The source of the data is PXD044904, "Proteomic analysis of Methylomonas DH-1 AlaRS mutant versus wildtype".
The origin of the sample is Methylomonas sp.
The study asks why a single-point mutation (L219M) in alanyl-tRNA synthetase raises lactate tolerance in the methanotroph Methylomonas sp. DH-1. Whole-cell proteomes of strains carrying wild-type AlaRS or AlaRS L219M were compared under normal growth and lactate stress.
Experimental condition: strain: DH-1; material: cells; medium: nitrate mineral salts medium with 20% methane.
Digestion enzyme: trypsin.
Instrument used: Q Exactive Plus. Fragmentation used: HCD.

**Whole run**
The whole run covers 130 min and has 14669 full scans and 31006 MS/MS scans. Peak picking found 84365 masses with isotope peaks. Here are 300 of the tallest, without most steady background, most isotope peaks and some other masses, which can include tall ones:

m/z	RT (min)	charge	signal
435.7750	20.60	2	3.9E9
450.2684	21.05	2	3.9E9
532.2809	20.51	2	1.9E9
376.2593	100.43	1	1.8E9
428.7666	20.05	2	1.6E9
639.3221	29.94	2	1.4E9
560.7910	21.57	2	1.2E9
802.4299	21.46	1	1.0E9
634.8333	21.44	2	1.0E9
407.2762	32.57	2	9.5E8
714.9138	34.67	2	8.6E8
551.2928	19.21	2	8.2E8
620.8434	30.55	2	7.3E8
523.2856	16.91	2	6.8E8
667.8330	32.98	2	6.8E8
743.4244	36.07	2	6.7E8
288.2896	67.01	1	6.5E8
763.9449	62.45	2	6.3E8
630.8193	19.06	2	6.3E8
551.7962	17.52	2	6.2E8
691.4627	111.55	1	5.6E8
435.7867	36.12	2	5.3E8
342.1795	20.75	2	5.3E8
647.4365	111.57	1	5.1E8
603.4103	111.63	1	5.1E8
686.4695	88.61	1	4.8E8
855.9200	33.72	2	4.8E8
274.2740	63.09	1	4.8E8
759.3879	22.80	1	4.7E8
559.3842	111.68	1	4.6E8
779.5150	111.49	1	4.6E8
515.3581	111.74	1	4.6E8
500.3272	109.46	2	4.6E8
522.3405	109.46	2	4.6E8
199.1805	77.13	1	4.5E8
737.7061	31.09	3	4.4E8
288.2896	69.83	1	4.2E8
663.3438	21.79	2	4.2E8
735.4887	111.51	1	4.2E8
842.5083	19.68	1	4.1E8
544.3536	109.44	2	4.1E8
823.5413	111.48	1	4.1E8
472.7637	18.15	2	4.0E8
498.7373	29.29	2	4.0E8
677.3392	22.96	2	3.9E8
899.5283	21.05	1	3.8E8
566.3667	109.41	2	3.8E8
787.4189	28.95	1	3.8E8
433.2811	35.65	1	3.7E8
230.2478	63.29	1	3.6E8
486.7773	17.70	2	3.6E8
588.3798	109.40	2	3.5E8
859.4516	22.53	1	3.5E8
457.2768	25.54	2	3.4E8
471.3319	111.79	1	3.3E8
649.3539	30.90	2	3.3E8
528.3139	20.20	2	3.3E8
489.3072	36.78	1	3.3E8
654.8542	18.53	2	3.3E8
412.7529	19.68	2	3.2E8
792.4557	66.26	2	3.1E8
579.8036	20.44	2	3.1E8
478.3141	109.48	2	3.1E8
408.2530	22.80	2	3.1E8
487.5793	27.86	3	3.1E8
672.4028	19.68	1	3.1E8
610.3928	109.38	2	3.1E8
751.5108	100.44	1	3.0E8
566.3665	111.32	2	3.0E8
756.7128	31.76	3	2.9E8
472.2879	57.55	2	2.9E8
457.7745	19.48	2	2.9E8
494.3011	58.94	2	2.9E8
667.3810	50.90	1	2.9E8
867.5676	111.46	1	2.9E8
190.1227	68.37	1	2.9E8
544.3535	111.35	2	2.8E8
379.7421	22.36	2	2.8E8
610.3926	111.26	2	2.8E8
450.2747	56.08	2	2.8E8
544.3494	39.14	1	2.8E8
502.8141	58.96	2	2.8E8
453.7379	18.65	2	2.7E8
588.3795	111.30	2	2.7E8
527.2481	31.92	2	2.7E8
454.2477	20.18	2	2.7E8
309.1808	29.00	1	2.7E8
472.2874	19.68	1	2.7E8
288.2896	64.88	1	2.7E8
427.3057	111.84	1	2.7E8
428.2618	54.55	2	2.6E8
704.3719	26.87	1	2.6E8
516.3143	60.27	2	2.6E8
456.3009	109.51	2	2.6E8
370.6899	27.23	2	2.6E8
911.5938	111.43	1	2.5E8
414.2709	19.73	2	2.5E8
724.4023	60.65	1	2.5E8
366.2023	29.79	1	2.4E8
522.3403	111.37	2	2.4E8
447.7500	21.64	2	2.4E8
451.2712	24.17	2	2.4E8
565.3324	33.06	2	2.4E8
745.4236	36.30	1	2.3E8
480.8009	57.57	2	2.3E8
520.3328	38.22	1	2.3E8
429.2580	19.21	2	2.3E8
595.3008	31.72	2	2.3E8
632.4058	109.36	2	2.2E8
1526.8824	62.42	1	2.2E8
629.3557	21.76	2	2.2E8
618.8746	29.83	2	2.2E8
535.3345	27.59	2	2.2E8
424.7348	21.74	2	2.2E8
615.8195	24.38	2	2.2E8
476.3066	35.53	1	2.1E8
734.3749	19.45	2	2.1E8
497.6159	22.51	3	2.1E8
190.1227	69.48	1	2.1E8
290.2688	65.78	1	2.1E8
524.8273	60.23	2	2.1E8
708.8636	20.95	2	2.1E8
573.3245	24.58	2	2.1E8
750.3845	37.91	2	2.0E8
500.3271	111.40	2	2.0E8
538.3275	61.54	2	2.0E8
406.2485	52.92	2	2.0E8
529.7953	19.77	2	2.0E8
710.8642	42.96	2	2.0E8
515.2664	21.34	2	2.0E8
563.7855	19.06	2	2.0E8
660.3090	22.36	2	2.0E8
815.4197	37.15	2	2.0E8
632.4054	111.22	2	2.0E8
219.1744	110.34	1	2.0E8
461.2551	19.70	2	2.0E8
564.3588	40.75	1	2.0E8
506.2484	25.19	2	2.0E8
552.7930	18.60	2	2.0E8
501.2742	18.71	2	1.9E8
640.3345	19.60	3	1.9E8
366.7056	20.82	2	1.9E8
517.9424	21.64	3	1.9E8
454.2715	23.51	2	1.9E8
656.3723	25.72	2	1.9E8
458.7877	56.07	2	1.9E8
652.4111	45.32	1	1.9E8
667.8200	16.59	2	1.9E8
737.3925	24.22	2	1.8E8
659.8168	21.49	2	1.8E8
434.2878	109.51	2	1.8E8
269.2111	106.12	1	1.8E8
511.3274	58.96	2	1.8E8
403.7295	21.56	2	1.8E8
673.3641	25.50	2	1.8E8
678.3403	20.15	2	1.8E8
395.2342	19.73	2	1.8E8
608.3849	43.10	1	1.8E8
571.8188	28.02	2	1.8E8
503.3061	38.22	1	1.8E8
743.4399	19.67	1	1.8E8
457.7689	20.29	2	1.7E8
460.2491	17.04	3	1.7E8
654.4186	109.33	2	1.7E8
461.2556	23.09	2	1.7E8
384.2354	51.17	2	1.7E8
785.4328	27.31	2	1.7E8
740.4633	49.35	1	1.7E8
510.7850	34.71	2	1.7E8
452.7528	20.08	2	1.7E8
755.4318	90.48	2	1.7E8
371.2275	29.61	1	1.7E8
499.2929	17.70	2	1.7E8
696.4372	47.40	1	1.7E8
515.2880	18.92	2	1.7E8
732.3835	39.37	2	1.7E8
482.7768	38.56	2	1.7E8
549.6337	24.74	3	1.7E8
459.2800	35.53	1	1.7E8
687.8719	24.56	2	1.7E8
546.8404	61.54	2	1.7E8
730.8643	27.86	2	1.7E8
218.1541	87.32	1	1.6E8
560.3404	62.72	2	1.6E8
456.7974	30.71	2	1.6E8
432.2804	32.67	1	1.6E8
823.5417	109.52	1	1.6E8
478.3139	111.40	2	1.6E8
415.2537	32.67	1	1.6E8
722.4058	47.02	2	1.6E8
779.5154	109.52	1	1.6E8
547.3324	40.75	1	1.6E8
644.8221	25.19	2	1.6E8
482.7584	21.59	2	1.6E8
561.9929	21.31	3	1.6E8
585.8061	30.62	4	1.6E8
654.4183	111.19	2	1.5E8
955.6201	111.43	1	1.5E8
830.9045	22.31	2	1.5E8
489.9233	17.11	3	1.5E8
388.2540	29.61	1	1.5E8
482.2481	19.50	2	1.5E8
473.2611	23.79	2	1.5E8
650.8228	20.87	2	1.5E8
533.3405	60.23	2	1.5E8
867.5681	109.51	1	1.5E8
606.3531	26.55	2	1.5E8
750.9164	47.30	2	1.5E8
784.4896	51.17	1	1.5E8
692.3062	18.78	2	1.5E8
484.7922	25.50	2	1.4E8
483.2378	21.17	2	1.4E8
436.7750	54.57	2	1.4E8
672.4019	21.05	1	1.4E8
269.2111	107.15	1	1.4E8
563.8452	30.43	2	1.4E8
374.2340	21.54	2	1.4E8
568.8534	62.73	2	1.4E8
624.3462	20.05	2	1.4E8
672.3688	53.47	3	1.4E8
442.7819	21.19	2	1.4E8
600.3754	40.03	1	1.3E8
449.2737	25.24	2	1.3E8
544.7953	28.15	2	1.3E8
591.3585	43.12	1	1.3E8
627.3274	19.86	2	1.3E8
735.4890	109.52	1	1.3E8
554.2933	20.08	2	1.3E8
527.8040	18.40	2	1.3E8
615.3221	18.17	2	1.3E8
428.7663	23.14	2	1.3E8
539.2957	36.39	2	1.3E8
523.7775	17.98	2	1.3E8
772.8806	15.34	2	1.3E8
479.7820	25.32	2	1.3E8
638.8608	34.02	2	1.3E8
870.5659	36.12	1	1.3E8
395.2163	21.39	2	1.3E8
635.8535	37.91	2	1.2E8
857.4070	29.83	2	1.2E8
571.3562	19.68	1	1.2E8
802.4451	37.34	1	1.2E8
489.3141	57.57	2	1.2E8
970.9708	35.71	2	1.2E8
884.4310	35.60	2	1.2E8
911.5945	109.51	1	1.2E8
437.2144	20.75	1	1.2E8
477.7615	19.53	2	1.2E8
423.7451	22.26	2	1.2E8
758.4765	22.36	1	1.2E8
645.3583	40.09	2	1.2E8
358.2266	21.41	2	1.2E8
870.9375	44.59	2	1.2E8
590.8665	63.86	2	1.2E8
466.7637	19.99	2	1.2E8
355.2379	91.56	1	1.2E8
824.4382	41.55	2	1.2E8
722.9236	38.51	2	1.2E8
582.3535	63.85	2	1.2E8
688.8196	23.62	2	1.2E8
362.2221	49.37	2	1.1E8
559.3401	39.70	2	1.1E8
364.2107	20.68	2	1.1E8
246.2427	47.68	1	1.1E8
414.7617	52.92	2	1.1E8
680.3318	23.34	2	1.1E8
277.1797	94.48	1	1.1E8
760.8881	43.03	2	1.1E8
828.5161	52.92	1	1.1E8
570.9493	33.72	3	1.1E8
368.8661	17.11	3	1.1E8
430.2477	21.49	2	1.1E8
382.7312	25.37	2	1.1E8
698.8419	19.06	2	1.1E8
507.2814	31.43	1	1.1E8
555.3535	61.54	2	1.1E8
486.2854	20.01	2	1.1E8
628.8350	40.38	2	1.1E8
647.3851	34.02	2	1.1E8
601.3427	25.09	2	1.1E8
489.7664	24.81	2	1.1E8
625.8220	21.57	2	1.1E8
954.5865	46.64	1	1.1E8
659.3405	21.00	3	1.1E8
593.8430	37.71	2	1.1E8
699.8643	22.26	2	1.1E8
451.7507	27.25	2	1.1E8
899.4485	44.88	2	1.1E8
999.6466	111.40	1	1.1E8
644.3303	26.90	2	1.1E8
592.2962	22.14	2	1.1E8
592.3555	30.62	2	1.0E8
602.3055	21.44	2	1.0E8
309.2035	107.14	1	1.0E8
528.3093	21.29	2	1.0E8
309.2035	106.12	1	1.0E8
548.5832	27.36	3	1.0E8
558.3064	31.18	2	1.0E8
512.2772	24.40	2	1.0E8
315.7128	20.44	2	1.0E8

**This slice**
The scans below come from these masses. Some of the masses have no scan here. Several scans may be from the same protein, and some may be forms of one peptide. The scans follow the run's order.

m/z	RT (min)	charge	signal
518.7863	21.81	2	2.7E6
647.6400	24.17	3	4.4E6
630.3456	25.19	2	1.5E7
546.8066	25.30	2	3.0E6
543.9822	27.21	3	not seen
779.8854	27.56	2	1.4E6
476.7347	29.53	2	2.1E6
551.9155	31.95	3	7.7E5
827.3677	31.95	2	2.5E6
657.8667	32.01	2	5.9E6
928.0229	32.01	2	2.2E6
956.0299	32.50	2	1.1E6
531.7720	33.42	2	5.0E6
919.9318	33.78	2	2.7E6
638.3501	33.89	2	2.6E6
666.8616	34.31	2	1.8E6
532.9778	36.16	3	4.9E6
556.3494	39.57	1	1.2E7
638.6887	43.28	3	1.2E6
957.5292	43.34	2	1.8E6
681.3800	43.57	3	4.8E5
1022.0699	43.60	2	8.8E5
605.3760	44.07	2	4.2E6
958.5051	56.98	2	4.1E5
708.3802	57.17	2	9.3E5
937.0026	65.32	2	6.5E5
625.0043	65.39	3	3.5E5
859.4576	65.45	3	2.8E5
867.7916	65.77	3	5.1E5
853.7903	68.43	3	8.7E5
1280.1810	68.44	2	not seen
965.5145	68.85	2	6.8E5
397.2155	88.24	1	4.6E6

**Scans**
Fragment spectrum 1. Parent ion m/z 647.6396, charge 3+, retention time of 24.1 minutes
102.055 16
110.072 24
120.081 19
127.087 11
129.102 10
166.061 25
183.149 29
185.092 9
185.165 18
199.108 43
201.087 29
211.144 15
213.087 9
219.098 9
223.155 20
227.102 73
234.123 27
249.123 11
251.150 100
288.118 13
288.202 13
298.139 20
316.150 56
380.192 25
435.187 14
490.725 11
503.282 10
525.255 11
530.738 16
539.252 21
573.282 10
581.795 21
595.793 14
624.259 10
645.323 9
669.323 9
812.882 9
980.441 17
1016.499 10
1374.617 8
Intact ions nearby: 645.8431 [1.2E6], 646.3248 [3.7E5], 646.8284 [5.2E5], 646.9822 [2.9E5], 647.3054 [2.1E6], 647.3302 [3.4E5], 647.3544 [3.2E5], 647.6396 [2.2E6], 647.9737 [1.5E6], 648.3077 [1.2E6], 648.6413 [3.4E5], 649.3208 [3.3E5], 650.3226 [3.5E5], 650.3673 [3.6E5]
Putative IDs:
  LHEEDKNNPIFTADPEA as its M+1 isotope (0.99)
Source protein: Uncharacterized protein (A1507_07580, A0A177NN19, Methylomonas koyamae)
Explained peaks: 102.055 imm E | 110.072 imm H | 120.081 imm F | 183.149 internal-PI-CO | 185.092 internal-DP-CO | 199.108 internal-PE-CO | 201.087 y2-H2O | 211.144 internal-PI | 213.087 internal-DP | 219.098 y2 | 223.155 a2 | 227.102 internal-PE | 249.123 internal-FT | 251.150 b2 | 288.118 internal-TAD | 298.139 y3-H2O | 316.150 y3 | 380.192 b3 | 435.187 internal-FTAD | 490.725 b8 2+ | 530.738 b9-NH3 2+ | 539.252 b9 2+ | 595.793 b10 2+ | 624.259 b5 | 645.323 internal-PIFTAD | 669.323 b11 2+ | 812.882 b14 2+ | 980.441 b8

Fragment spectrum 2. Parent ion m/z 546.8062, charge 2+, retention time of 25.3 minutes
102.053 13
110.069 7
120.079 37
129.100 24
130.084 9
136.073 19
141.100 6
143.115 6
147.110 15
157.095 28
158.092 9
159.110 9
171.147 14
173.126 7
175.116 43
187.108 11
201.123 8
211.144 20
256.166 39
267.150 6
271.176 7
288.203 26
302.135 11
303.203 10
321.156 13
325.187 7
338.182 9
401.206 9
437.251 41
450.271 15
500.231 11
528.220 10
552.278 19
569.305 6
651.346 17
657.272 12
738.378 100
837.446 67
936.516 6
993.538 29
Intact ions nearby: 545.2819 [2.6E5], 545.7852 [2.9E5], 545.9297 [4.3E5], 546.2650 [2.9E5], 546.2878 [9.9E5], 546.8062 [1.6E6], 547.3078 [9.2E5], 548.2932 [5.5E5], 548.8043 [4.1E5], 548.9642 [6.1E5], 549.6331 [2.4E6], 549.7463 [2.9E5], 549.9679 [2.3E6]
Putative IDs:
  VGVVSVDVYR (0.99)
Source protein: Signal recognition particle protein (ffh, A0A291IGD2, Methylomonas koyamae)
Explained peaks: 129.100 a2 | 136.073 imm Y | 157.095 b2 | 158.092 y1-NH3 | 175.116 y1 | 187.108 internal-VS | 256.166 b3 | 302.135 internal-SVD | 321.156 y2-NH3 | 338.182 y2 | 401.206 internal-VSVD | 437.251 y3 | 552.278 y4 | 651.346 y5 | 738.378 y6 | 837.446 y7 | 936.516 y8 | 993.538 y9

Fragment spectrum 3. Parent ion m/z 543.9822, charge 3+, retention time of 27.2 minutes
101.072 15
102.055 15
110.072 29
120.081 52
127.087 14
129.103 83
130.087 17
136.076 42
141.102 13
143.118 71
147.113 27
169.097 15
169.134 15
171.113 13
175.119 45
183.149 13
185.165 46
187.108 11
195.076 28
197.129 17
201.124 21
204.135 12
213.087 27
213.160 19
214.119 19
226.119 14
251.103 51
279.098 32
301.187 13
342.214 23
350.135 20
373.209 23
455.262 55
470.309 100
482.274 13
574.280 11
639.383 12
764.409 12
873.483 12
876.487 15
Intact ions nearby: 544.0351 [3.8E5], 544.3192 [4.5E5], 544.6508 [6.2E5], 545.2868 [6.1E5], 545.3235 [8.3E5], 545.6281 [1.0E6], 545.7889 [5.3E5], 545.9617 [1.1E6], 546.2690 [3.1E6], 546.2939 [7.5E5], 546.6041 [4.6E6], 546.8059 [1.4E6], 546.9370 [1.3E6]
Putative IDs: no peptide assigned

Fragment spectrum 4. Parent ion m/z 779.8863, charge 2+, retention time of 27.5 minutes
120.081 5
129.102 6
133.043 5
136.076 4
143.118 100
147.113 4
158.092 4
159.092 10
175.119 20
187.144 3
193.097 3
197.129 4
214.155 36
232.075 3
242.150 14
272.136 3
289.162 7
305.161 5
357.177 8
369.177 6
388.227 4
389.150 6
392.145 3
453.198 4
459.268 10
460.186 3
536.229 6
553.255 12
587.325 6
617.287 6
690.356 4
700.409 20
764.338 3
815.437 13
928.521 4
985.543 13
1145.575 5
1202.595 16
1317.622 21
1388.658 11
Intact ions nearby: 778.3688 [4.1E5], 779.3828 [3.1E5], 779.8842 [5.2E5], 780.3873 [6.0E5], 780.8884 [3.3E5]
Putative IDs:
  [Carbamidomethyl]-IADGC[Carbamidomethyl]GLDLQAVNR (0.85)
Source protein: Signal recognition particle protein (ffh, A0A291IGD2, Methylomonas koyamae)
Explained peaks: 133.043 imm C(cam) | 143.118 a1 | 158.092 y1-NH3 | 175.119 y1 | 214.155 a2 | 242.150 b2 | 272.136 y2-NH3 | 289.162 y2 | 357.177 b3 | 388.227 y3 | 459.268 y4 | 587.325 y5 | 700.409 y6 | 815.437 y7 | 928.521 y8 | 985.543 y9 | 1145.575 y10 | 1202.595 y11 | 1317.622 y12 | 1388.658 y13

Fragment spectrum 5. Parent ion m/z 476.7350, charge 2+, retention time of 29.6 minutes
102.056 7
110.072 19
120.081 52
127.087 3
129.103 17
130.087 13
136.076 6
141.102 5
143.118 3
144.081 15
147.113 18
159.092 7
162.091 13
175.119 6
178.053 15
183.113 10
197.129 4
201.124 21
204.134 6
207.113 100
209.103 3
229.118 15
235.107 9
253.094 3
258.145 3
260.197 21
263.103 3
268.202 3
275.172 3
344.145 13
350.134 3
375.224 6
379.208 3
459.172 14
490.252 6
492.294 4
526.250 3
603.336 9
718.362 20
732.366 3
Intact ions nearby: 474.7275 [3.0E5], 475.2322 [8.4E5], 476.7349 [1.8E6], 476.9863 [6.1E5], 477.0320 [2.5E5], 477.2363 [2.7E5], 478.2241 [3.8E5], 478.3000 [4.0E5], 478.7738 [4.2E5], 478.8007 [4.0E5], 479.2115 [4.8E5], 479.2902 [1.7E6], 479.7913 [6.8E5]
Putative IDs:
  SFDLDDLK (0.99)
Source protein: Signal recognition particle protein (ffh, A0A291IGD2, Methylomonas koyamae)
Explained peaks: 120.081 imm F | 129.103 y1-H2O | 130.087 y1-NH3 | 147.113 y1 | 201.124 internal-DL-CO | 207.113 a2 | 229.118 internal-DL | 235.107 b2 | 260.197 y2 | 263.103 internal-FD | 344.145 internal-DLD | 350.134 b3 | 375.224 y3 | 459.172 internal-DLDD | 490.252 y4 | 603.336 y5 | 718.362 y6

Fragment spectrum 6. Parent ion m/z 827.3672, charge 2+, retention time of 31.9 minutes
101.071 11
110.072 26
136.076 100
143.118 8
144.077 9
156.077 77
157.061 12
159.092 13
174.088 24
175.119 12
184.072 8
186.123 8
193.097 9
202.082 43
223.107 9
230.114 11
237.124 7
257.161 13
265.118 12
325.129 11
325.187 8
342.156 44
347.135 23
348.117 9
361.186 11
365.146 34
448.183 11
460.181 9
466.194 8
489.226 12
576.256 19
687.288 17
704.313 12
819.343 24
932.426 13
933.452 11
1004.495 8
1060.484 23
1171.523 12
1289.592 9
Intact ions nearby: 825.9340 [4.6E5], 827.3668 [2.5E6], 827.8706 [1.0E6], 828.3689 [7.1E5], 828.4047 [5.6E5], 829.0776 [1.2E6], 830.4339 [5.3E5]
Putative IDs:
  NSYTQGAIDQSFWH (0.99)
Source protein: Uncharacterized protein (A1507_07580, A0A177NN19, Methylomonas koyamae)
Explained peaks: 101.071 imm Q | 110.072 imm H | 136.076 imm Y | 156.077 y1 | 159.092 imm W | 174.088 a2 | 184.072 b2-H2O | 202.082 b2 | 230.114 internal-TQ | 237.124 internal-YT-CO | 265.118 internal-YT | 342.156 y2 | 347.135 b3-H2O | 348.117 b3-NH3 | 365.146 b3 | 448.183 b4-H2O | 466.194 b4 | 489.226 y3 | 576.256 y4 | 687.288 y5-NH3 | 704.313 y5 | 819.343 y6 | 932.426 y7 | 1060.484 y9 | 1171.523 y10-NH3 | 1289.592 y11

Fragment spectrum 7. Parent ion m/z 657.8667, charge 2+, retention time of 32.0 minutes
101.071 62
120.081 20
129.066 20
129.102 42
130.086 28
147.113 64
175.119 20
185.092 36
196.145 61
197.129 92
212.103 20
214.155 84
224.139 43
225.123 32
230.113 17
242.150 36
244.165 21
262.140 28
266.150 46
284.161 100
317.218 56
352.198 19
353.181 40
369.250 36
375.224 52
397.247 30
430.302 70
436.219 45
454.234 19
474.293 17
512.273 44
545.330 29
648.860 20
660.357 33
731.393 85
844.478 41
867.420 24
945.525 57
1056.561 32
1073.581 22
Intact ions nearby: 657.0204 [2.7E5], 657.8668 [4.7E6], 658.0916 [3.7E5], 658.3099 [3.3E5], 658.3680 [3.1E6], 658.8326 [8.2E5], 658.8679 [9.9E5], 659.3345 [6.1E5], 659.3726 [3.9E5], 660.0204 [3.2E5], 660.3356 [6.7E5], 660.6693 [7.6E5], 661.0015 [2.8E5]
Putative IDs:
  QLQTLADDIGLK (0.98)
Source protein: Signal recognition particle protein (ffh, A0A291IGD2, Methylomonas koyamae)
Explained peaks: 101.071 a1 | 129.102 y1-H2O | 130.086 y1-NH3 | 147.113 y1 | 212.103 internal-QT-H2O | 214.155 a2 | 224.139 b2-H2O | 225.123 b2-NH3 | 230.113 internal-QT | 242.150 b2 | 317.218 y3 | 352.198 b3-H2O | 353.181 b3-NH3 | 430.302 y4 | 454.234 b4-NH3 | 545.330 y5 | 648.860 p-H2O 2+ | 660.357 y6 | 731.393 y7 | 844.478 y8 | 867.420 b8-H2O | 945.525 y9 | 1056.561 y10-NH3 | 1073.581 y10

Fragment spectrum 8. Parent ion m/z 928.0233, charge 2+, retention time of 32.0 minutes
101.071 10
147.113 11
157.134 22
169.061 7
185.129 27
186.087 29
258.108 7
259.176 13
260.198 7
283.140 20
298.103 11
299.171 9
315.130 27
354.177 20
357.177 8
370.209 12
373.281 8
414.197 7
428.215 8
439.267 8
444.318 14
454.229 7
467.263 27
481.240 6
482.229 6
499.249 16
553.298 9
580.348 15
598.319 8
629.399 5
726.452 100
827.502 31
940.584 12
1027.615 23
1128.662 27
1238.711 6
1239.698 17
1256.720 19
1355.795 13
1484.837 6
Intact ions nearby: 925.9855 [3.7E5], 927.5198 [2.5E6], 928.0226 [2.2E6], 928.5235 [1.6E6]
Putative IDs:
  ALGQEVQTSLTPGQALIK as its M+1 isotope (0.99)
Source protein: Signal recognition particle protein (ffh, A0A291IGD2, Methylomonas koyamae)
Explained peaks: 101.071 imm Q | 147.113 y1 | 157.134 a2 | 185.129 b2 | 186.087 internal-GQ | 258.108 internal-QE | 260.198 y2 | 283.140 internal-PGQ | 299.171 internal-LGQ | 315.130 internal-GQE | 354.177 internal-PGQA | 357.177 internal-QEV | 370.209 b4 | 373.281 y3 | 414.197 internal-GQEV | 428.215 internal-LGQE | 444.318 y4 | 467.263 internal-PGQAL | 481.240 b5-H2O | 482.229 b5-NH3 | 499.249 b5 | 580.348 internal-PGQALI | 598.319 b6 | 629.399 y6 | 726.452 y7 | 827.502 y8 | 940.584 y9 | 1027.615 y10 | 1128.662 y11 | 1238.711 y12-H2O | 1239.698 y12-NH3 | 1256.720 y12 | 1355.795 y13 | 1484.837 y14

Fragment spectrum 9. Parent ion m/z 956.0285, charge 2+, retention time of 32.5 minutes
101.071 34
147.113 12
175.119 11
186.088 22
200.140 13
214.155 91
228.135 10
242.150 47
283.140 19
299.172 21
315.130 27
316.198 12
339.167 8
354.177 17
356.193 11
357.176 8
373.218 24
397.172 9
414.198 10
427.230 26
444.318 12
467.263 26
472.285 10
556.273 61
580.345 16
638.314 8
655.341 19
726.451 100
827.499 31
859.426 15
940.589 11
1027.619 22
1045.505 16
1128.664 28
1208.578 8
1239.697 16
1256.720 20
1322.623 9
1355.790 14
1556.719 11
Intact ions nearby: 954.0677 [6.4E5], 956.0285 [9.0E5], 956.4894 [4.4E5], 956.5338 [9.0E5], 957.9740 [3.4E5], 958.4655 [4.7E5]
Putative IDs:
  [Carbamidomethyl]-ALGQEVQTSLTPGQALIK (0.70)
Source protein: Signal recognition particle protein (ffh, A0A291IGD2, Methylomonas koyamae), if the peptide is right
Explained peaks: 101.071 a1 | 147.113 y1 | 186.088 internal-GQ | 200.140 internal-VQ-CO | 214.155 a2 | 228.135 internal-VQ | 242.150 b2 | 283.140 internal-PGQ | 299.172 b3 | 315.130 internal-GQE | 339.167 internal-QEV-H2O | 354.177 internal-PGQA | 357.176 internal-QEV | 414.198 internal-GQEV | 427.230 b4 | 444.318 y4 | 467.263 internal-PGQAL | 556.273 b5 | 580.345 internal-PGQALI | 638.314 b6-NH3 | 655.341 b6 | 726.451 y7 | 827.499 y8 | 940.589 y9 | 1027.619 y10 | 1128.664 y11 | 1239.697 y12-NH3 | 1256.720 y12 | 1355.790 y13

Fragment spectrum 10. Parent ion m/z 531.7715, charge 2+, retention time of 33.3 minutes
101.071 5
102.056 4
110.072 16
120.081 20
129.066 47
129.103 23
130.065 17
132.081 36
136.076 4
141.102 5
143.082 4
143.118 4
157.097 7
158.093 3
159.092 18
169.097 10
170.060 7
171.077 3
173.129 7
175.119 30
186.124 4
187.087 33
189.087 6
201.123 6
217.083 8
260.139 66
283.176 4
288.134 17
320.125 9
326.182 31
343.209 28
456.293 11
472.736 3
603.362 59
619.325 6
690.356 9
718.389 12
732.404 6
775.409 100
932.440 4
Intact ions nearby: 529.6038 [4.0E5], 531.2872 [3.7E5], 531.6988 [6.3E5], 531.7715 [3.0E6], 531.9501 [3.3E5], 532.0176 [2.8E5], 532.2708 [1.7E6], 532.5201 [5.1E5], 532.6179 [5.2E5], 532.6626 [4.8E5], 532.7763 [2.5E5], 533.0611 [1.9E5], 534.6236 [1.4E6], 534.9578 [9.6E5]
Putative IDs:
  TWGDFLPAR (0.99)
Source protein: Uncharacterized protein (A1507_07580, A0A177NN19, Methylomonas koyamae)
Explained peaks: 120.081 imm F | 141.102 internal-PA-CO | 158.093 y1-NH3 | 159.092 imm W | 169.097 internal-PA | 175.119 y1 | 260.139 a2 | 288.134 b2 | 320.125 internal-GDF | 326.182 y3-NH3 | 343.209 y3 | 456.293 y4 | 472.736 y8-NH3 2+ | 603.362 y5 | 718.389 y6 | 775.409 y7

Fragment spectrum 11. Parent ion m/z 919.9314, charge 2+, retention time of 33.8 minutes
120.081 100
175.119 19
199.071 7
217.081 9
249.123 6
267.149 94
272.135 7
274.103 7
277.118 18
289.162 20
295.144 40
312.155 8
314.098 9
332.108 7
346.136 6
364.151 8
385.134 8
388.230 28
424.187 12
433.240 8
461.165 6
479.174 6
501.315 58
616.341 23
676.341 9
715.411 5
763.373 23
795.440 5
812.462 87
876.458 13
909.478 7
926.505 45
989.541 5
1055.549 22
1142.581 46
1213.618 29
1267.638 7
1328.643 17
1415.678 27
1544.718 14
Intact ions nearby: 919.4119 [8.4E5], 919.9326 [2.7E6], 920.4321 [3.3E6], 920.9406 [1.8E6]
Putative IDs:
  FFESDASENPVDIVNR (0.99)
Source protein: Signal recognition particle protein (ffh, A0A291IGD2, Methylomonas koyamae)
Explained peaks: 120.081 imm F | 175.119 y1 | 199.071 internal-ES-H2O | 217.081 internal-ES | 249.123 internal-FE-CO | 267.149 a2 | 272.135 y2-NH3 | 274.103 internal-SDA | 277.118 internal-FE | 289.162 y2 | 295.144 b2 | 312.155 internal-PVD | 314.098 internal-ESD-H2O | 332.108 internal-ESD | 364.151 internal-FES | 388.230 y3 | 424.187 b3 | 479.174 internal-FESD | 501.315 y4 | 616.341 y5 | 715.411 y6 | 795.440 y7-NH3 | 812.462 y7 | 909.478 y8-NH3 | 926.505 y8 | 1055.549 y9 | 1142.581 y10 | 1213.618 y11 | 1328.643 y12 | 1415.678 y13 | 1544.718 y14

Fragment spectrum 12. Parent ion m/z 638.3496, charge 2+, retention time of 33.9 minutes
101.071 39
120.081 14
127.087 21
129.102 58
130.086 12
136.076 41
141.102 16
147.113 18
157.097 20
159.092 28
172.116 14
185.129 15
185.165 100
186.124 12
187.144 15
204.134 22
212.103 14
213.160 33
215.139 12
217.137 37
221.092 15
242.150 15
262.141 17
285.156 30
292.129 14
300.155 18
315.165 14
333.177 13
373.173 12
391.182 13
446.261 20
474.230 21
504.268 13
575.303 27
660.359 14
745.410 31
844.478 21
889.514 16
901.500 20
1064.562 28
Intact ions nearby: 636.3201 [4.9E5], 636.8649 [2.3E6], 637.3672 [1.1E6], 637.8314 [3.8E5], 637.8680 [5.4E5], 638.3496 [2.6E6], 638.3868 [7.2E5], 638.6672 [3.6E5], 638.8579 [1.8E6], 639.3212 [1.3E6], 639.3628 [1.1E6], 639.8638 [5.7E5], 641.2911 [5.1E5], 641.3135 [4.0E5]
Putative IDs:
  GVQFVGIAIEDK (0.50)
  GVQFVGIALEDK (0.50)
Source protein: Redoxin (A1356_22540, A0A291IH39, Methylomonas koyamae)
Explained peaks, taking the likeliest candidate: 101.071 imm Q | 120.081 imm F | 129.102 a2 | 130.086 y1-NH3 | 147.113 y1 | 157.097 b2 | 242.150 internal-GIA | 262.141 y2 | 285.156 b3 | 373.173 y3-H2O | 391.182 y3 | 504.268 y4 | 575.303 y5 | 745.410 y7 | 844.478 y8

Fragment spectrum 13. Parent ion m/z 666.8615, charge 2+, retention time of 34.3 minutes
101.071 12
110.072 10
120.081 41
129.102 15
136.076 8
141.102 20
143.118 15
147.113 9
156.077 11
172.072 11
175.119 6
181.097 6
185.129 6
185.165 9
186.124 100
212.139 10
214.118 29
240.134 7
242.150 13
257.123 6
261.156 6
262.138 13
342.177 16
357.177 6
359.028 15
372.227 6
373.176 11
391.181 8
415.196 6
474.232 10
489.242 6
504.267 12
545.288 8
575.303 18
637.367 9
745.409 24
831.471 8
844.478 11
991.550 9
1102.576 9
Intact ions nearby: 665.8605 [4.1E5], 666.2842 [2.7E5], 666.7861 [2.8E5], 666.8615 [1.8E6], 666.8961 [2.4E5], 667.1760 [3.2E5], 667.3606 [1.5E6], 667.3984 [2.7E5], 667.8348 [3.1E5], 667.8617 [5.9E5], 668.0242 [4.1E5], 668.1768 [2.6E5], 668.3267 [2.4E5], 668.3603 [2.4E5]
Putative IDs:
  [Carbamidomethyl]-GVQFVGIALEDK (0.75)
Source protein: Redoxin (A1356_22540, A0A291IH39, Methylomonas koyamae), if the peptide is right
Explained peaks: 101.071 imm Q | 120.081 imm F | 129.102 y1-H2O | 147.113 y1 | 185.129 internal-IA | 186.124 a2 | 214.118 b2 | 242.150 internal-GIA | 262.138 y2 | 342.177 b3 | 373.176 y3-H2O | 391.181 y3 | 489.242 b4 | 504.267 y4 | 575.303 y5 | 745.409 y7 | 844.478 y8 | 991.550 y9 | 1102.576 y10-NH3

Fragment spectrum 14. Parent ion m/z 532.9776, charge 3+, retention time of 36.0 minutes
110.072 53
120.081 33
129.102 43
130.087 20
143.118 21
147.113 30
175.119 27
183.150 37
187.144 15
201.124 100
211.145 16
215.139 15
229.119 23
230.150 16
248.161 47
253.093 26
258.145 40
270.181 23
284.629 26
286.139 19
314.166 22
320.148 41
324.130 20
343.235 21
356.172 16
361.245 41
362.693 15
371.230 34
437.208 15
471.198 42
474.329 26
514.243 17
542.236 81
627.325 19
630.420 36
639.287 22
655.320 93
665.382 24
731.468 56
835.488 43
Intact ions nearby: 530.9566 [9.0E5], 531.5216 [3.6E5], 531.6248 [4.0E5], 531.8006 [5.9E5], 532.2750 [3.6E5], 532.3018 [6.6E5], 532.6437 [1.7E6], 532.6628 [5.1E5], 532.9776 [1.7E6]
Putative IDs:
  AFHDALPLTGVILTK as its M+1 isotope (0.99)
Source protein: Signal recognition particle protein (ffh, A0A291IGD2, Methylomonas koyamae)
Explained peaks: 110.072 imm H | 120.081 imm F | 129.102 y1-H2O | 130.087 y1-NH3 | 147.113 y1 | 183.150 internal-LP-CO | 187.144 internal-LT-CO | 211.145 internal-LP | 215.139 internal-LT | 230.150 y2-H2O | 248.161 y2 | 253.093 internal-HD | 258.145 internal-TGV | 270.181 internal-GVI | 324.130 internal-HDA | 343.235 y3-H2O | 356.172 b3 | 361.245 y3 | 371.230 internal-LTGV | 471.198 b4 | 474.329 y4 | 514.243 a5 | 542.236 b5 | 627.325 a6 | 630.420 y6 | 655.320 b6 | 731.468 y7

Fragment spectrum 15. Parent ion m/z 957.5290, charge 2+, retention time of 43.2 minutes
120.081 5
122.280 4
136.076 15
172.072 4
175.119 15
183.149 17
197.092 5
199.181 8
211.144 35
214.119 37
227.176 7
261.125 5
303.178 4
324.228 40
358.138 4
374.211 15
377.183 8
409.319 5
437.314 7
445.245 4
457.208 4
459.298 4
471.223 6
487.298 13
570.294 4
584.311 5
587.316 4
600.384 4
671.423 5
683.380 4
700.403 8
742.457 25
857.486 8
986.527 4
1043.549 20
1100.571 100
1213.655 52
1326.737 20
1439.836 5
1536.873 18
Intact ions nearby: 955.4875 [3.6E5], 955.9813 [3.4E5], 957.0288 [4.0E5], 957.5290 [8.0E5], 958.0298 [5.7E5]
Putative IDs:
  VNYPLLIGGEDAAILAQR as its M+1 isotope (0.99)
Source protein: Redoxin (A1356_22540, A0A291IH39, Methylomonas koyamae)
Explained peaks: 136.076 imm Y | 175.119 y1 | 183.149 internal-PL-CO | 197.092 b2-NH3 | 199.181 internal-LL-CO | 211.144 internal-PL | 214.119 b2 | 227.176 internal-LL | 261.125 internal-YP | 303.178 y2 | 324.228 internal-PLL | 374.211 y3 | 377.183 b3 | 437.314 internal-PLLI | 457.208 b4-NH3 | 487.298 y4 | 570.294 b5-NH3 | 587.316 b5 | 600.384 y5 | 671.423 y6 | 683.380 b6-NH3 | 700.403 b6 | 742.457 y7 | 857.486 y8 | 986.527 y9 | 1043.549 y10 | 1100.571 y11 | 1213.655 y12 | 1326.737 y13 | 1536.873 y15

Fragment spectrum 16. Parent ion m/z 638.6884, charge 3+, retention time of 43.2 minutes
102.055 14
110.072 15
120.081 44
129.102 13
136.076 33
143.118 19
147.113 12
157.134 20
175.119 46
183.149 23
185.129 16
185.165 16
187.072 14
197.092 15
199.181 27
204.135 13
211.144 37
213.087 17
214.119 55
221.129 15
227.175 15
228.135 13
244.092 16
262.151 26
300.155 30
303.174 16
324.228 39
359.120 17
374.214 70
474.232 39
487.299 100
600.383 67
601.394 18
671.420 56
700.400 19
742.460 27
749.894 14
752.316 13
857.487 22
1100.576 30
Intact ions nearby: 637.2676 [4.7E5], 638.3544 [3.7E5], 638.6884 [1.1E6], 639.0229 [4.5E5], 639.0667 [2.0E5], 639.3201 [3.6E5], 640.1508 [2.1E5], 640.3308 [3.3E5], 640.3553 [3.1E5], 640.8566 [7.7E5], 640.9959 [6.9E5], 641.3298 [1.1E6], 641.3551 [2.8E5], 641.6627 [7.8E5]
Putative IDs:
  VNYPLLIGGEDAAILAQR as its M+1 isotope (0.99)
Source protein: Redoxin (A1356_22540, A0A291IH39, Methylomonas koyamae)
Explained peaks: 102.055 imm E | 136.076 imm Y | 157.134 internal-AI-CO | 175.119 y1 | 183.149 internal-PL-CO | 185.129 internal-AI | 187.072 internal-GE | 197.092 b2-NH3 | 199.181 internal-LL-CO | 211.144 internal-PL | 214.119 b2 | 227.175 internal-LL | 228.135 internal-IGG | 244.092 internal-GGE | 303.174 y2 | 324.228 internal-PLL | 359.120 internal-GGED | 374.214 y3 | 474.232 b4 | 487.299 y4 | 600.383 y5 | 671.420 y6 | 700.400 b6 | 742.460 y7 | 857.487 y8 | 1100.576 y11

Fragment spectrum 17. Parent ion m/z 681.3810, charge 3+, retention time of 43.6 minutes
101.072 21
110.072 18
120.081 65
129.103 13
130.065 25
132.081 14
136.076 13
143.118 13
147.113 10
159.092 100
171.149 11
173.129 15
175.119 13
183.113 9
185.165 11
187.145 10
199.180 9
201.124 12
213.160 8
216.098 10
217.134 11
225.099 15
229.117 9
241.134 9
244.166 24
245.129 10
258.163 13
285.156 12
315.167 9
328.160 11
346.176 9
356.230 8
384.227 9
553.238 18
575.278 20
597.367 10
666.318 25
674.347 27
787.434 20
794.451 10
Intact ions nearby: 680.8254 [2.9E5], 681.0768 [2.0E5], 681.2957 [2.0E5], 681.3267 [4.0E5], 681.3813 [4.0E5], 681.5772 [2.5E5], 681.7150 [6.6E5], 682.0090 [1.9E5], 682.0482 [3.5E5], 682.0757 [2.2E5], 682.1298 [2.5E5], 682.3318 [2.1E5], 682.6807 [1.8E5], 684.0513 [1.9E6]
Putative IDs:
  LGNVINTVPFTVIVDQQGK (0.90)
Source protein: Redoxin (A1356_22540, A0A291IH39, Methylomonas koyamae)
Explained peaks: 101.072 imm Q | 120.081 imm F | 129.103 y1-H2O | 143.118 a2 | 147.113 y1 | 285.156 b3 | 315.167 y3-NH3 | 346.176 internal-PFT | 356.230 a4 | 384.227 b4 | 575.278 y5 | 674.347 y6 | 787.434 y7

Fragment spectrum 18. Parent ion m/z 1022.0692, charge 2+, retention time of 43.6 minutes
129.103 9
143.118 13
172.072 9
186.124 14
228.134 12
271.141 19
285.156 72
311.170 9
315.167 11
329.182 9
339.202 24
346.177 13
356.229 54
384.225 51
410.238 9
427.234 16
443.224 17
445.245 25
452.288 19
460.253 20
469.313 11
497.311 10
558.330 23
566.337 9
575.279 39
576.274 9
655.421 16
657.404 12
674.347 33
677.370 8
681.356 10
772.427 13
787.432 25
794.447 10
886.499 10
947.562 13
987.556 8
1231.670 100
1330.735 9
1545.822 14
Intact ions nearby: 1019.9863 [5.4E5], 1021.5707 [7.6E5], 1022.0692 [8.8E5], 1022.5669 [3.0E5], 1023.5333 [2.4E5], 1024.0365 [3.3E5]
Putative IDs:
  LGNVINTVPFTVIVDQQGK as its M+1 isotope (0.99)
Source protein: Redoxin (A1356_22540, A0A291IH39, Methylomonas koyamae)
Explained peaks: 129.103 y1-H2O | 143.118 a2 | 172.072 internal-GN | 186.124 y2-H2O | 228.134 internal-IN | 271.141 internal-GNV | 285.156 b3 | 311.170 internal-INT-H2O | 315.167 y3-NH3 | 329.182 internal-INT | 346.177 internal-PFT | 356.229 a4 | 384.225 b4 | 443.224 y4-NH3 | 445.245 internal-TVPF | 460.253 y4 | 469.313 a5 | 497.311 b5 | 558.330 internal-PFTVI | 575.279 y5 | 674.347 y6 | 787.432 y7 | 794.447 b8-NH3 | 886.499 y8 | 987.556 y9 | 1231.670 y11 | 1330.735 y12 | 1545.822 y14

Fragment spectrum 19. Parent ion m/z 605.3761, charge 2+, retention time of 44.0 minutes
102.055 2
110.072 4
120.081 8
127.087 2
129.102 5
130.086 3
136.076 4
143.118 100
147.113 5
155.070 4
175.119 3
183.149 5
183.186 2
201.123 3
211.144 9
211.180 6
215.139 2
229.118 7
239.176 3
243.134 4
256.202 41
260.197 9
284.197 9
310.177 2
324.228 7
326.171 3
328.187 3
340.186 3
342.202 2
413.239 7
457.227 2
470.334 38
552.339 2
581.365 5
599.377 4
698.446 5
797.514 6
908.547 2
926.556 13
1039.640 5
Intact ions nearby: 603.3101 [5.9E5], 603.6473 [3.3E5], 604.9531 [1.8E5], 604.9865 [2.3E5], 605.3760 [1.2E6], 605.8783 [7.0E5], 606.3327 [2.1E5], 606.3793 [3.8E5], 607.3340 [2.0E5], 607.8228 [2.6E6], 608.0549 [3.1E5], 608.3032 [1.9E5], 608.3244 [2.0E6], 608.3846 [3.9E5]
Putative IDs:
  [Carbamidomethyl]-ILEVVEPLLK (0.90)
Source protein: Redoxin (A1356_22540, A0A291IH39, Methylomonas koyamae)
Explained peaks: 102.055 imm E | 129.102 y1-H2O | 130.086 y1-NH3 | 143.118 a1 | 147.113 y1 | 183.149 internal-PL-CO | 201.123 internal-EV-CO | 211.144 internal-PL | 215.139 internal-LE-CO | 229.118 internal-EV | 243.134 internal-LE | 256.202 a2 | 260.197 y2 | 284.197 b2 | 310.177 internal-EVV-H2O | 324.228 internal-PLL | 326.171 internal-VEP | 328.187 internal-EVV | 340.186 internal-EPL | 342.202 internal-LEV | 413.239 b3 | 457.227 internal-EVVE | 470.334 y4 | 581.365 y5-H2O | 599.377 y5 | 698.446 y6 | 797.514 y7 | 908.547 y8-H2O | 926.556 y8 | 1039.640 y9

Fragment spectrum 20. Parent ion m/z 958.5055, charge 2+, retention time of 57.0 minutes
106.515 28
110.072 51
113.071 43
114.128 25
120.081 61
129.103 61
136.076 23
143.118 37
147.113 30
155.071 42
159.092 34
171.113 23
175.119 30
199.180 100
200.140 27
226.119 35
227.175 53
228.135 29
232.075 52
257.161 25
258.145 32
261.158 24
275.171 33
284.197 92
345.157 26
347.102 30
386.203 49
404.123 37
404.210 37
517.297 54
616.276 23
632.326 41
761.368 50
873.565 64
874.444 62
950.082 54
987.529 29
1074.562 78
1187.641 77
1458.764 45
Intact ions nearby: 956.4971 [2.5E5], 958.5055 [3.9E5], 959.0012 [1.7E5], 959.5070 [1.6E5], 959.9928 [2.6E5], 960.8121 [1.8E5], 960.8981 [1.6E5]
Putative IDs: unassigned

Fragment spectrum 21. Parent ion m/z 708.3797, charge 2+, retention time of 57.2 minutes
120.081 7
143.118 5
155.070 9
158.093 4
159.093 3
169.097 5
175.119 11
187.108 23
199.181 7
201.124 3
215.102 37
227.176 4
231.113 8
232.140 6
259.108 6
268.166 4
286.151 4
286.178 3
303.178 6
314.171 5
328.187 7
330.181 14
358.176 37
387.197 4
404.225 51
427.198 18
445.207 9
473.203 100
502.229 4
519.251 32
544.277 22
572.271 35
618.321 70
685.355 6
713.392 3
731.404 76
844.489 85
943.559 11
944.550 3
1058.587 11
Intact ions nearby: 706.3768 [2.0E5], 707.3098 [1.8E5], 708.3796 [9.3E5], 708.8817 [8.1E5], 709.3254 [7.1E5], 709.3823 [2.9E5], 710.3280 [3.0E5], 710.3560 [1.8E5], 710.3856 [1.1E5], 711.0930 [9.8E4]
Putative IDs:
  [Gln->pyro-Glu]-QFVDVLIVDTAGR (0.99)
Source protein: Signal recognition particle protein (ffh, A0A291IGD2, Methylomonas koyamae)
Explained peaks: 120.081 imm F | 158.093 y1-NH3 | 175.119 y1 | 187.108 internal-VD-CO | 199.181 internal-LI-CO | 215.102 internal-VD | 227.176 internal-LI | 231.113 a2 | 232.140 y2 | 259.108 b2 | 286.151 y3-NH3 | 303.178 y3 | 314.171 internal-VDV | 328.187 internal-DVL | 330.181 a3 | 358.176 b3 | 387.197 y4-NH3 | 404.225 y4 | 445.207 a4 | 473.203 b4 | 502.229 y5-NH3 | 519.251 y5 | 544.277 a5 | 572.271 b5 | 618.321 y6 | 685.355 b6 | 713.392 y7-H2O | 731.404 y7 | 844.489 y8 | 943.559 y9 | 1058.587 y10

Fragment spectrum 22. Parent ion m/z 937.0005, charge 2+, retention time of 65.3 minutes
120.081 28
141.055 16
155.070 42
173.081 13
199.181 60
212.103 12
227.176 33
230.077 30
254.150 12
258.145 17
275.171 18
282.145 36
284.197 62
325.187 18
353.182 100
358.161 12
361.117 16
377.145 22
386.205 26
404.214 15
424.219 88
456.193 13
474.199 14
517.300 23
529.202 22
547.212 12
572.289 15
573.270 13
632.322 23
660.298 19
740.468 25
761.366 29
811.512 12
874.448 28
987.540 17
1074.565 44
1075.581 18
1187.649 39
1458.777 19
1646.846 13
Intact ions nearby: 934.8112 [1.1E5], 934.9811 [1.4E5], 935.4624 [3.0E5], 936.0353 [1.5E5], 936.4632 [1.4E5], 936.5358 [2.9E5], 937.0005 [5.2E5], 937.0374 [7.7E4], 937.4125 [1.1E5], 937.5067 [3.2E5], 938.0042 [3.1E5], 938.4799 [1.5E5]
Putative IDs:
  ILGMGDVLSLIEDIEQK (0.99)
Source protein: Signal recognition particle protein (ffh, A0A291IGD2, Methylomonas koyamae)
Explained peaks: 199.181 a2 | 227.176 b2 | 258.145 y2-NH3 | 275.171 y2 | 284.197 b3 | 358.161 internal-IED | 361.117 internal-GMGD | 386.205 y3-H2O | 404.214 y3 | 517.300 y4 | 632.322 y5 | 761.366 y6 | 874.448 y7 | 987.540 y8 | 1074.565 y9 | 1187.649 y10 | 1458.777 y13 | 1646.846 y15

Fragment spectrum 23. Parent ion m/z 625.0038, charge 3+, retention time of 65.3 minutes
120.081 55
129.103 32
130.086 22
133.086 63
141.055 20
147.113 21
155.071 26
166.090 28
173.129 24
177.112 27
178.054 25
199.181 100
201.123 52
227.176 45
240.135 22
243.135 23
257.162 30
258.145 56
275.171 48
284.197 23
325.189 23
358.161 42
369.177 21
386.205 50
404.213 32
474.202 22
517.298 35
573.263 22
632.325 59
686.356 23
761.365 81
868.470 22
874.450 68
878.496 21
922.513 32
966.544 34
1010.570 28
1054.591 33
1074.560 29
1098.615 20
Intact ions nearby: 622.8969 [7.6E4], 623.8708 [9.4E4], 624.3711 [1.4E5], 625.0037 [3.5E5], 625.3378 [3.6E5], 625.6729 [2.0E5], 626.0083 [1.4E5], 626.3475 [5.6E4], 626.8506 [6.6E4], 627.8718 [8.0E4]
Same neutral mass as scan 22, at another charge and at about the same time. Recurring here: scan 22's b3, y2, y3, y4, y5, y6, y7 and y9.
Putative IDs:
  ILGMGDVLSLIEDIEQK (0.99)
Source protein: Signal recognition particle protein (ffh, A0A291IGD2, Methylomonas koyamae)
Explained peaks: 129.103 y1-H2O | 130.086 y1-NH3 | 147.113 y1 | 173.129 internal-LS-CO | 199.181 a2 | 201.123 internal-LS | 227.176 b2 | 243.135 internal-IE | 257.162 y2-H2O | 258.145 y2-NH3 | 275.171 y2 | 284.197 b3 | 358.161 internal-IED | 386.205 y3-H2O | 404.213 y3 | 517.298 y4 | 632.325 y5 | 686.356 b7 | 761.365 y6 | 868.470 b9-H2O | 874.450 y7 | 1074.560 y9

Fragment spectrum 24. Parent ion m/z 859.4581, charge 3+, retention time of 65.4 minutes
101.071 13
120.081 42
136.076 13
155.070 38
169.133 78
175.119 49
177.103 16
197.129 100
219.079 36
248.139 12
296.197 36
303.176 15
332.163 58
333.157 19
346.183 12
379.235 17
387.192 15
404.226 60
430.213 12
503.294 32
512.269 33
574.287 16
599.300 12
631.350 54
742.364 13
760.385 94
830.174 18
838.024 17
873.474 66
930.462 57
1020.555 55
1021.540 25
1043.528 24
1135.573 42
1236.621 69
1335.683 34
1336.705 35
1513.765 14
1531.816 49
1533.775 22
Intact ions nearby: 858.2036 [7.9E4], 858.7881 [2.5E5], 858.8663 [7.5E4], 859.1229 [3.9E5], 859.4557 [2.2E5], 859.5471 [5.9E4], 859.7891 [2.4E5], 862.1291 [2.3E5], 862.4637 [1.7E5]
Putative IDs:
  M[Oxidation]ALLEADVALPVVTDFIEQVTQR as its M+2 isotope (0.99)
Source protein: Signal recognition particle protein (ffh, A0A291IGD2, Methylomonas koyamae)
Explained peaks: 101.071 imm Q | 120.081 imm F | 169.133 internal-PV-CO | 175.119 y1 | 197.129 internal-PV | 219.079 b2 | 296.197 internal-PVV | 303.176 y2 | 332.163 b3 | 387.192 y3-NH3 | 404.226 y3 | 503.294 y4 | 512.269 internal-PVVTD | 574.287 b5 | 631.350 y5 | 760.385 y6 | 873.474 y7 | 930.462 b9 | 1020.555 y8 | 1043.528 b10 | 1135.573 y9 | 1236.621 y10 | 1335.683 y11 | 1531.816 y13

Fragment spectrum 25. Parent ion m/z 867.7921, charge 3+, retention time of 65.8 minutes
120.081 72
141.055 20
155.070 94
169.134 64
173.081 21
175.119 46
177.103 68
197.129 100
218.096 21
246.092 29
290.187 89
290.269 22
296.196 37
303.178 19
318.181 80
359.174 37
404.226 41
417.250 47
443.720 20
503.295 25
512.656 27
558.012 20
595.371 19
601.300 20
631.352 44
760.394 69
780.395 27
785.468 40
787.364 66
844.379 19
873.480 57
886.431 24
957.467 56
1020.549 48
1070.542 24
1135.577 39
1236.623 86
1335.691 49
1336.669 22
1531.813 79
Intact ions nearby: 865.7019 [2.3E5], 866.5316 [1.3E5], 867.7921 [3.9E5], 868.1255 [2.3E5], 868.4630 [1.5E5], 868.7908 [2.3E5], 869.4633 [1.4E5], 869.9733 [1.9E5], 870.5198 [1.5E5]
Putative IDs:
  [Carbamyl]-MALLEADVALPVVTDFIEQVTQR (0.45)
Source protein: Signal recognition particle protein (ffh, A0A291IGD2, Methylomonas koyamae), if the peptide is right
Explained peaks: 120.081 imm F | 169.134 internal-PV-CO | 175.119 y1 | 197.129 internal-PV | 218.096 a2 | 246.092 b2 | 296.196 internal-PVV | 303.178 y2 | 359.174 b3 | 404.226 y3 | 503.295 y4 | 601.300 b5 | 631.352 y5 | 760.394 y6 | 787.364 b7 | 873.480 y7 | 886.431 b8 | 957.467 b9 | 1020.549 y8 | 1070.542 b10 | 1135.577 y9 | 1236.623 y10 | 1335.691 y11 | 1531.813 y13

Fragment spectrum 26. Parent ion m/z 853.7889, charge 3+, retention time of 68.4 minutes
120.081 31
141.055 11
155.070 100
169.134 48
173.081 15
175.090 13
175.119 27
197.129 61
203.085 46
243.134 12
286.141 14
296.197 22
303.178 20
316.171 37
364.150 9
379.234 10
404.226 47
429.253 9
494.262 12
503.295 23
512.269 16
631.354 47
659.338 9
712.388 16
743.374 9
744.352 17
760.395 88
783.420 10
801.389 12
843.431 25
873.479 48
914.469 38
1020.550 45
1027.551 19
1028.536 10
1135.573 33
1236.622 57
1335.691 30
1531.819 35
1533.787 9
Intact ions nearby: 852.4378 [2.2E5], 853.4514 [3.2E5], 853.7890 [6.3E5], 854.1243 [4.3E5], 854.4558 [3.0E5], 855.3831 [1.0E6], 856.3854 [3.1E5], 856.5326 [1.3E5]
Putative IDs:
  MALLEADVALPVVTDFIEQVTQR as its M+1 isotope (0.99)
Source protein: Signal recognition particle protein (ffh, A0A291IGD2, Methylomonas koyamae)
Explained peaks: 120.081 imm F | 169.134 internal-PV-CO | 175.090 a2 | 175.119 y1 | 197.129 internal-PV | 203.085 b2 | 243.134 internal-LE | 286.141 internal-ADV | 296.197 internal-PVV | 303.178 y2 | 316.171 b3 | 364.150 internal-TDF | 404.226 y3 | 429.253 b4 | 503.295 y4 | 512.269 internal-PVVTD | 631.354 y5 | 659.338 internal-PVVTDF | 743.374 y6-NH3 | 760.395 y6 | 843.431 b8 | 873.479 y7 | 914.469 b9 | 1020.550 y8 | 1027.551 b10 | 1135.573 y9 | 1236.622 y10 | 1335.691 y11 | 1531.819 y13

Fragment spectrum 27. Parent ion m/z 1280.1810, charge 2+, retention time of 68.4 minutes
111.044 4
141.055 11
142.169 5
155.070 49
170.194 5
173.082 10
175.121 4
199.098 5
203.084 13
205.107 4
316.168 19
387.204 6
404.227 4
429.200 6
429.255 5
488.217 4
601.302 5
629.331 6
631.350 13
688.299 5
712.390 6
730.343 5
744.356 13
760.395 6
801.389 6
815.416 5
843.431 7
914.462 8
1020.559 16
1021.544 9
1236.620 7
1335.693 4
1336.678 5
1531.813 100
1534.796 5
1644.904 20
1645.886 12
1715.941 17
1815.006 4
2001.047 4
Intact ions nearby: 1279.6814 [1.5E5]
Putative IDs:
  MALLEADVALPVVTDFIEQVTQR as its M+1 isotope (0.99)
Source protein: Signal recognition particle protein (ffh, A0A291IGD2, Methylomonas koyamae)
Explained peaks: 175.121 y1 | 203.084 b2 | 316.168 b3 | 387.204 y3-NH3 | 404.227 y3 | 429.200 internal-LEAD | 429.255 b4 | 629.331 b6 | 631.350 y5 | 744.356 b7 | 760.395 y6 | 843.431 b8 | 914.462 b9 | 1020.559 y8 | 1236.620 y10 | 1335.693 y11 | 1531.813 y13 | 1644.904 y14 | 1715.941 y15 | 1815.006 y16 | 2001.047 y18

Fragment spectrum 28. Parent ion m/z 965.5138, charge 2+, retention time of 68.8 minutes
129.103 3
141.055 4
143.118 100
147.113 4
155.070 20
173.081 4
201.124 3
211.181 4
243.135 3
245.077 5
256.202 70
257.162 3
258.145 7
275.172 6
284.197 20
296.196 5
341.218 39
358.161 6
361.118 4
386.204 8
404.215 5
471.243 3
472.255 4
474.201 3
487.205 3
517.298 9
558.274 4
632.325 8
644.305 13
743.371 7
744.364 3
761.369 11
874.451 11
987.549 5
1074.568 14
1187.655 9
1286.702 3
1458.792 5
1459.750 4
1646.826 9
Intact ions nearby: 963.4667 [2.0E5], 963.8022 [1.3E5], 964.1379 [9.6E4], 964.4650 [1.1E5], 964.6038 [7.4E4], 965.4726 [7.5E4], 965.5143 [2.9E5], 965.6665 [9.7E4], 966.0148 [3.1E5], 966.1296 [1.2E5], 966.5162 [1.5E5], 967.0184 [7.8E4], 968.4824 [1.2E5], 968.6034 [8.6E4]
Compared with scan 23, the neutral mass is about 57.02 Da heavier. Recurring here: that scan's y1, y2, y3, y4, y5, y6, y7 and y9. Shifted by that mass: scan 23's b2 to 284.197, b3 to 341.218, b7 to 743.371.
Putative IDs:
  [Carbamidomethyl]-ILGMGDVLSLIEDIEQK (0.75)
Source protein: Signal recognition particle protein (ffh, A0A291IGD2, Methylomonas koyamae), if the peptide is right
Explained peaks: 129.103 y1-H2O | 143.118 a1 | 147.113 y1 | 201.124 internal-LS | 243.135 internal-IE | 245.077 internal-ED | 256.202 a2 | 257.162 y2-H2O | 258.145 y2-NH3 | 275.172 y2 | 284.197 b2 | 341.218 b3 | 358.161 internal-IED | 361.118 internal-GMGD | 386.204 y3-H2O | 404.215 y3 | 471.243 internal-LIED | 472.255 b4 | 487.205 internal-EDIE | 517.298 y4 | 632.325 y5 | 644.305 b6 | 743.371 b7 | 761.369 y6 | 874.451 y7 | 1074.568 y9 | 1187.655 y10 | 1646.826 y15

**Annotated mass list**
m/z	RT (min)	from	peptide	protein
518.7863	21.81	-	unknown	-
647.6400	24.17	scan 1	LHEEDKNNPIFTADPEA as its M+1 isotope	Uncharacterized protein (A0A177NN19)
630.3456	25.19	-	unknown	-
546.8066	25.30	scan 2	VGVVSVDVYR	ffh
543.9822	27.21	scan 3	unknown	-
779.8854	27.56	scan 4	[Carbamidomethyl]-IADGC[Carbamidomethyl]GLDLQAVNR	ffh
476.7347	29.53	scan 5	SFDLDDLK	ffh
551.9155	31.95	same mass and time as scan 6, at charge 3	NSYTQGAIDQSFWH	Uncharacterized protein (A0A177NN19)
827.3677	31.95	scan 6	NSYTQGAIDQSFWH	Uncharacterized protein (A0A177NN19)
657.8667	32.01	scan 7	QLQTLADDIGLK	ffh
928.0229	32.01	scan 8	ALGQEVQTSLTPGQALIK as its M+1 isotope	ffh
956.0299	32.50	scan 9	[Carbamidomethyl]-ALGQEVQTSLTPGQALIK (uncertain)	ffh, if the peptide is right
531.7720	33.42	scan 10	TWGDFLPAR	Uncharacterized protein (A0A177NN19)
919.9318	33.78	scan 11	FFESDASENPVDIVNR	ffh
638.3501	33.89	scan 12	GVQFVGIAIEDK (I or L uncertain)	Redoxin (A0A291IH39)
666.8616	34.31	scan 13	[Carbamidomethyl]-GVQFVGIALEDK (uncertain)	Redoxin (A0A291IH39), if the peptide is right
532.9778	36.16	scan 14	AFHDALPLTGVILTK as its M+1 isotope	ffh
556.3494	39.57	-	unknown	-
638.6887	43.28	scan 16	VNYPLLIGGEDAAILAQR as its M+1 isotope	Redoxin (A0A291IH39)
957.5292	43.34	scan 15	VNYPLLIGGEDAAILAQR as its M+1 isotope	Redoxin (A0A291IH39)
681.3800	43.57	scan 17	LGNVINTVPFTVIVDQQGK	Redoxin (A0A291IH39)
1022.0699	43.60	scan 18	LGNVINTVPFTVIVDQQGK as its M+1 isotope	Redoxin (A0A291IH39)
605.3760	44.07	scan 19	[Carbamidomethyl]-ILEVVEPLLK	Redoxin (A0A291IH39)
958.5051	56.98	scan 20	unknown	-
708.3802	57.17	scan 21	[Gln->pyro-Glu]-QFVDVLIVDTAGR	ffh
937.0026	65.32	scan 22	ILGMGDVLSLIEDIEQK	ffh
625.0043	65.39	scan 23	ILGMGDVLSLIEDIEQK	ffh
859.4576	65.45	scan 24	M[Oxidation]ALLEADVALPVVTDFIEQVTQR as its M+2 isotope	ffh
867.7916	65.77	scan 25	[Carbamyl]-MALLEADVALPVVTDFIEQVTQR (only a guess)	ffh, if the peptide is right
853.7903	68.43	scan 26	MALLEADVALPVVTDFIEQVTQR as its M+1 isotope	ffh
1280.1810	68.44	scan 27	MALLEADVALPVVTDFIEQVTQR as its M+1 isotope	ffh
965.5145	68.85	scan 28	[Carbamidomethyl]-ILGMGDVLSLIEDIEQK (uncertain)	ffh, if the peptide is right
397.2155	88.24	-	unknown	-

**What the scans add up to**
- Scans 1, 6 and 10: 3 peptides of Uncharacterized protein (A1507_07580, A0A177NN19, Methylomonas koyamae). These scans cover residues 69-77, 143-156 and 165-181 of its 181 residues.
- Scans 2, 4, 5, 7, 8, 11, 14, 21, 22, 23, 24, 26 and 27: 10 peptides of Signal recognition particle protein (ffh, A0A291IGD2, Methylomonas koyamae). These scans cover residues 36-76, 132-141, 147-174, 182-194, 235-249, 294-310, 328-335 and 402-415 of its 451 residues. Scans 9, 25 and 28 may belong here too.
- Scans 12, 15, 16, 17, 18 and 19: 4 peptides of Redoxin (A1356_22540, A0A291IH39, Methylomonas koyamae). These scans cover residues 93-104, 116-152 and 166-175 of its 177 residues. Scan 13 may belong here too.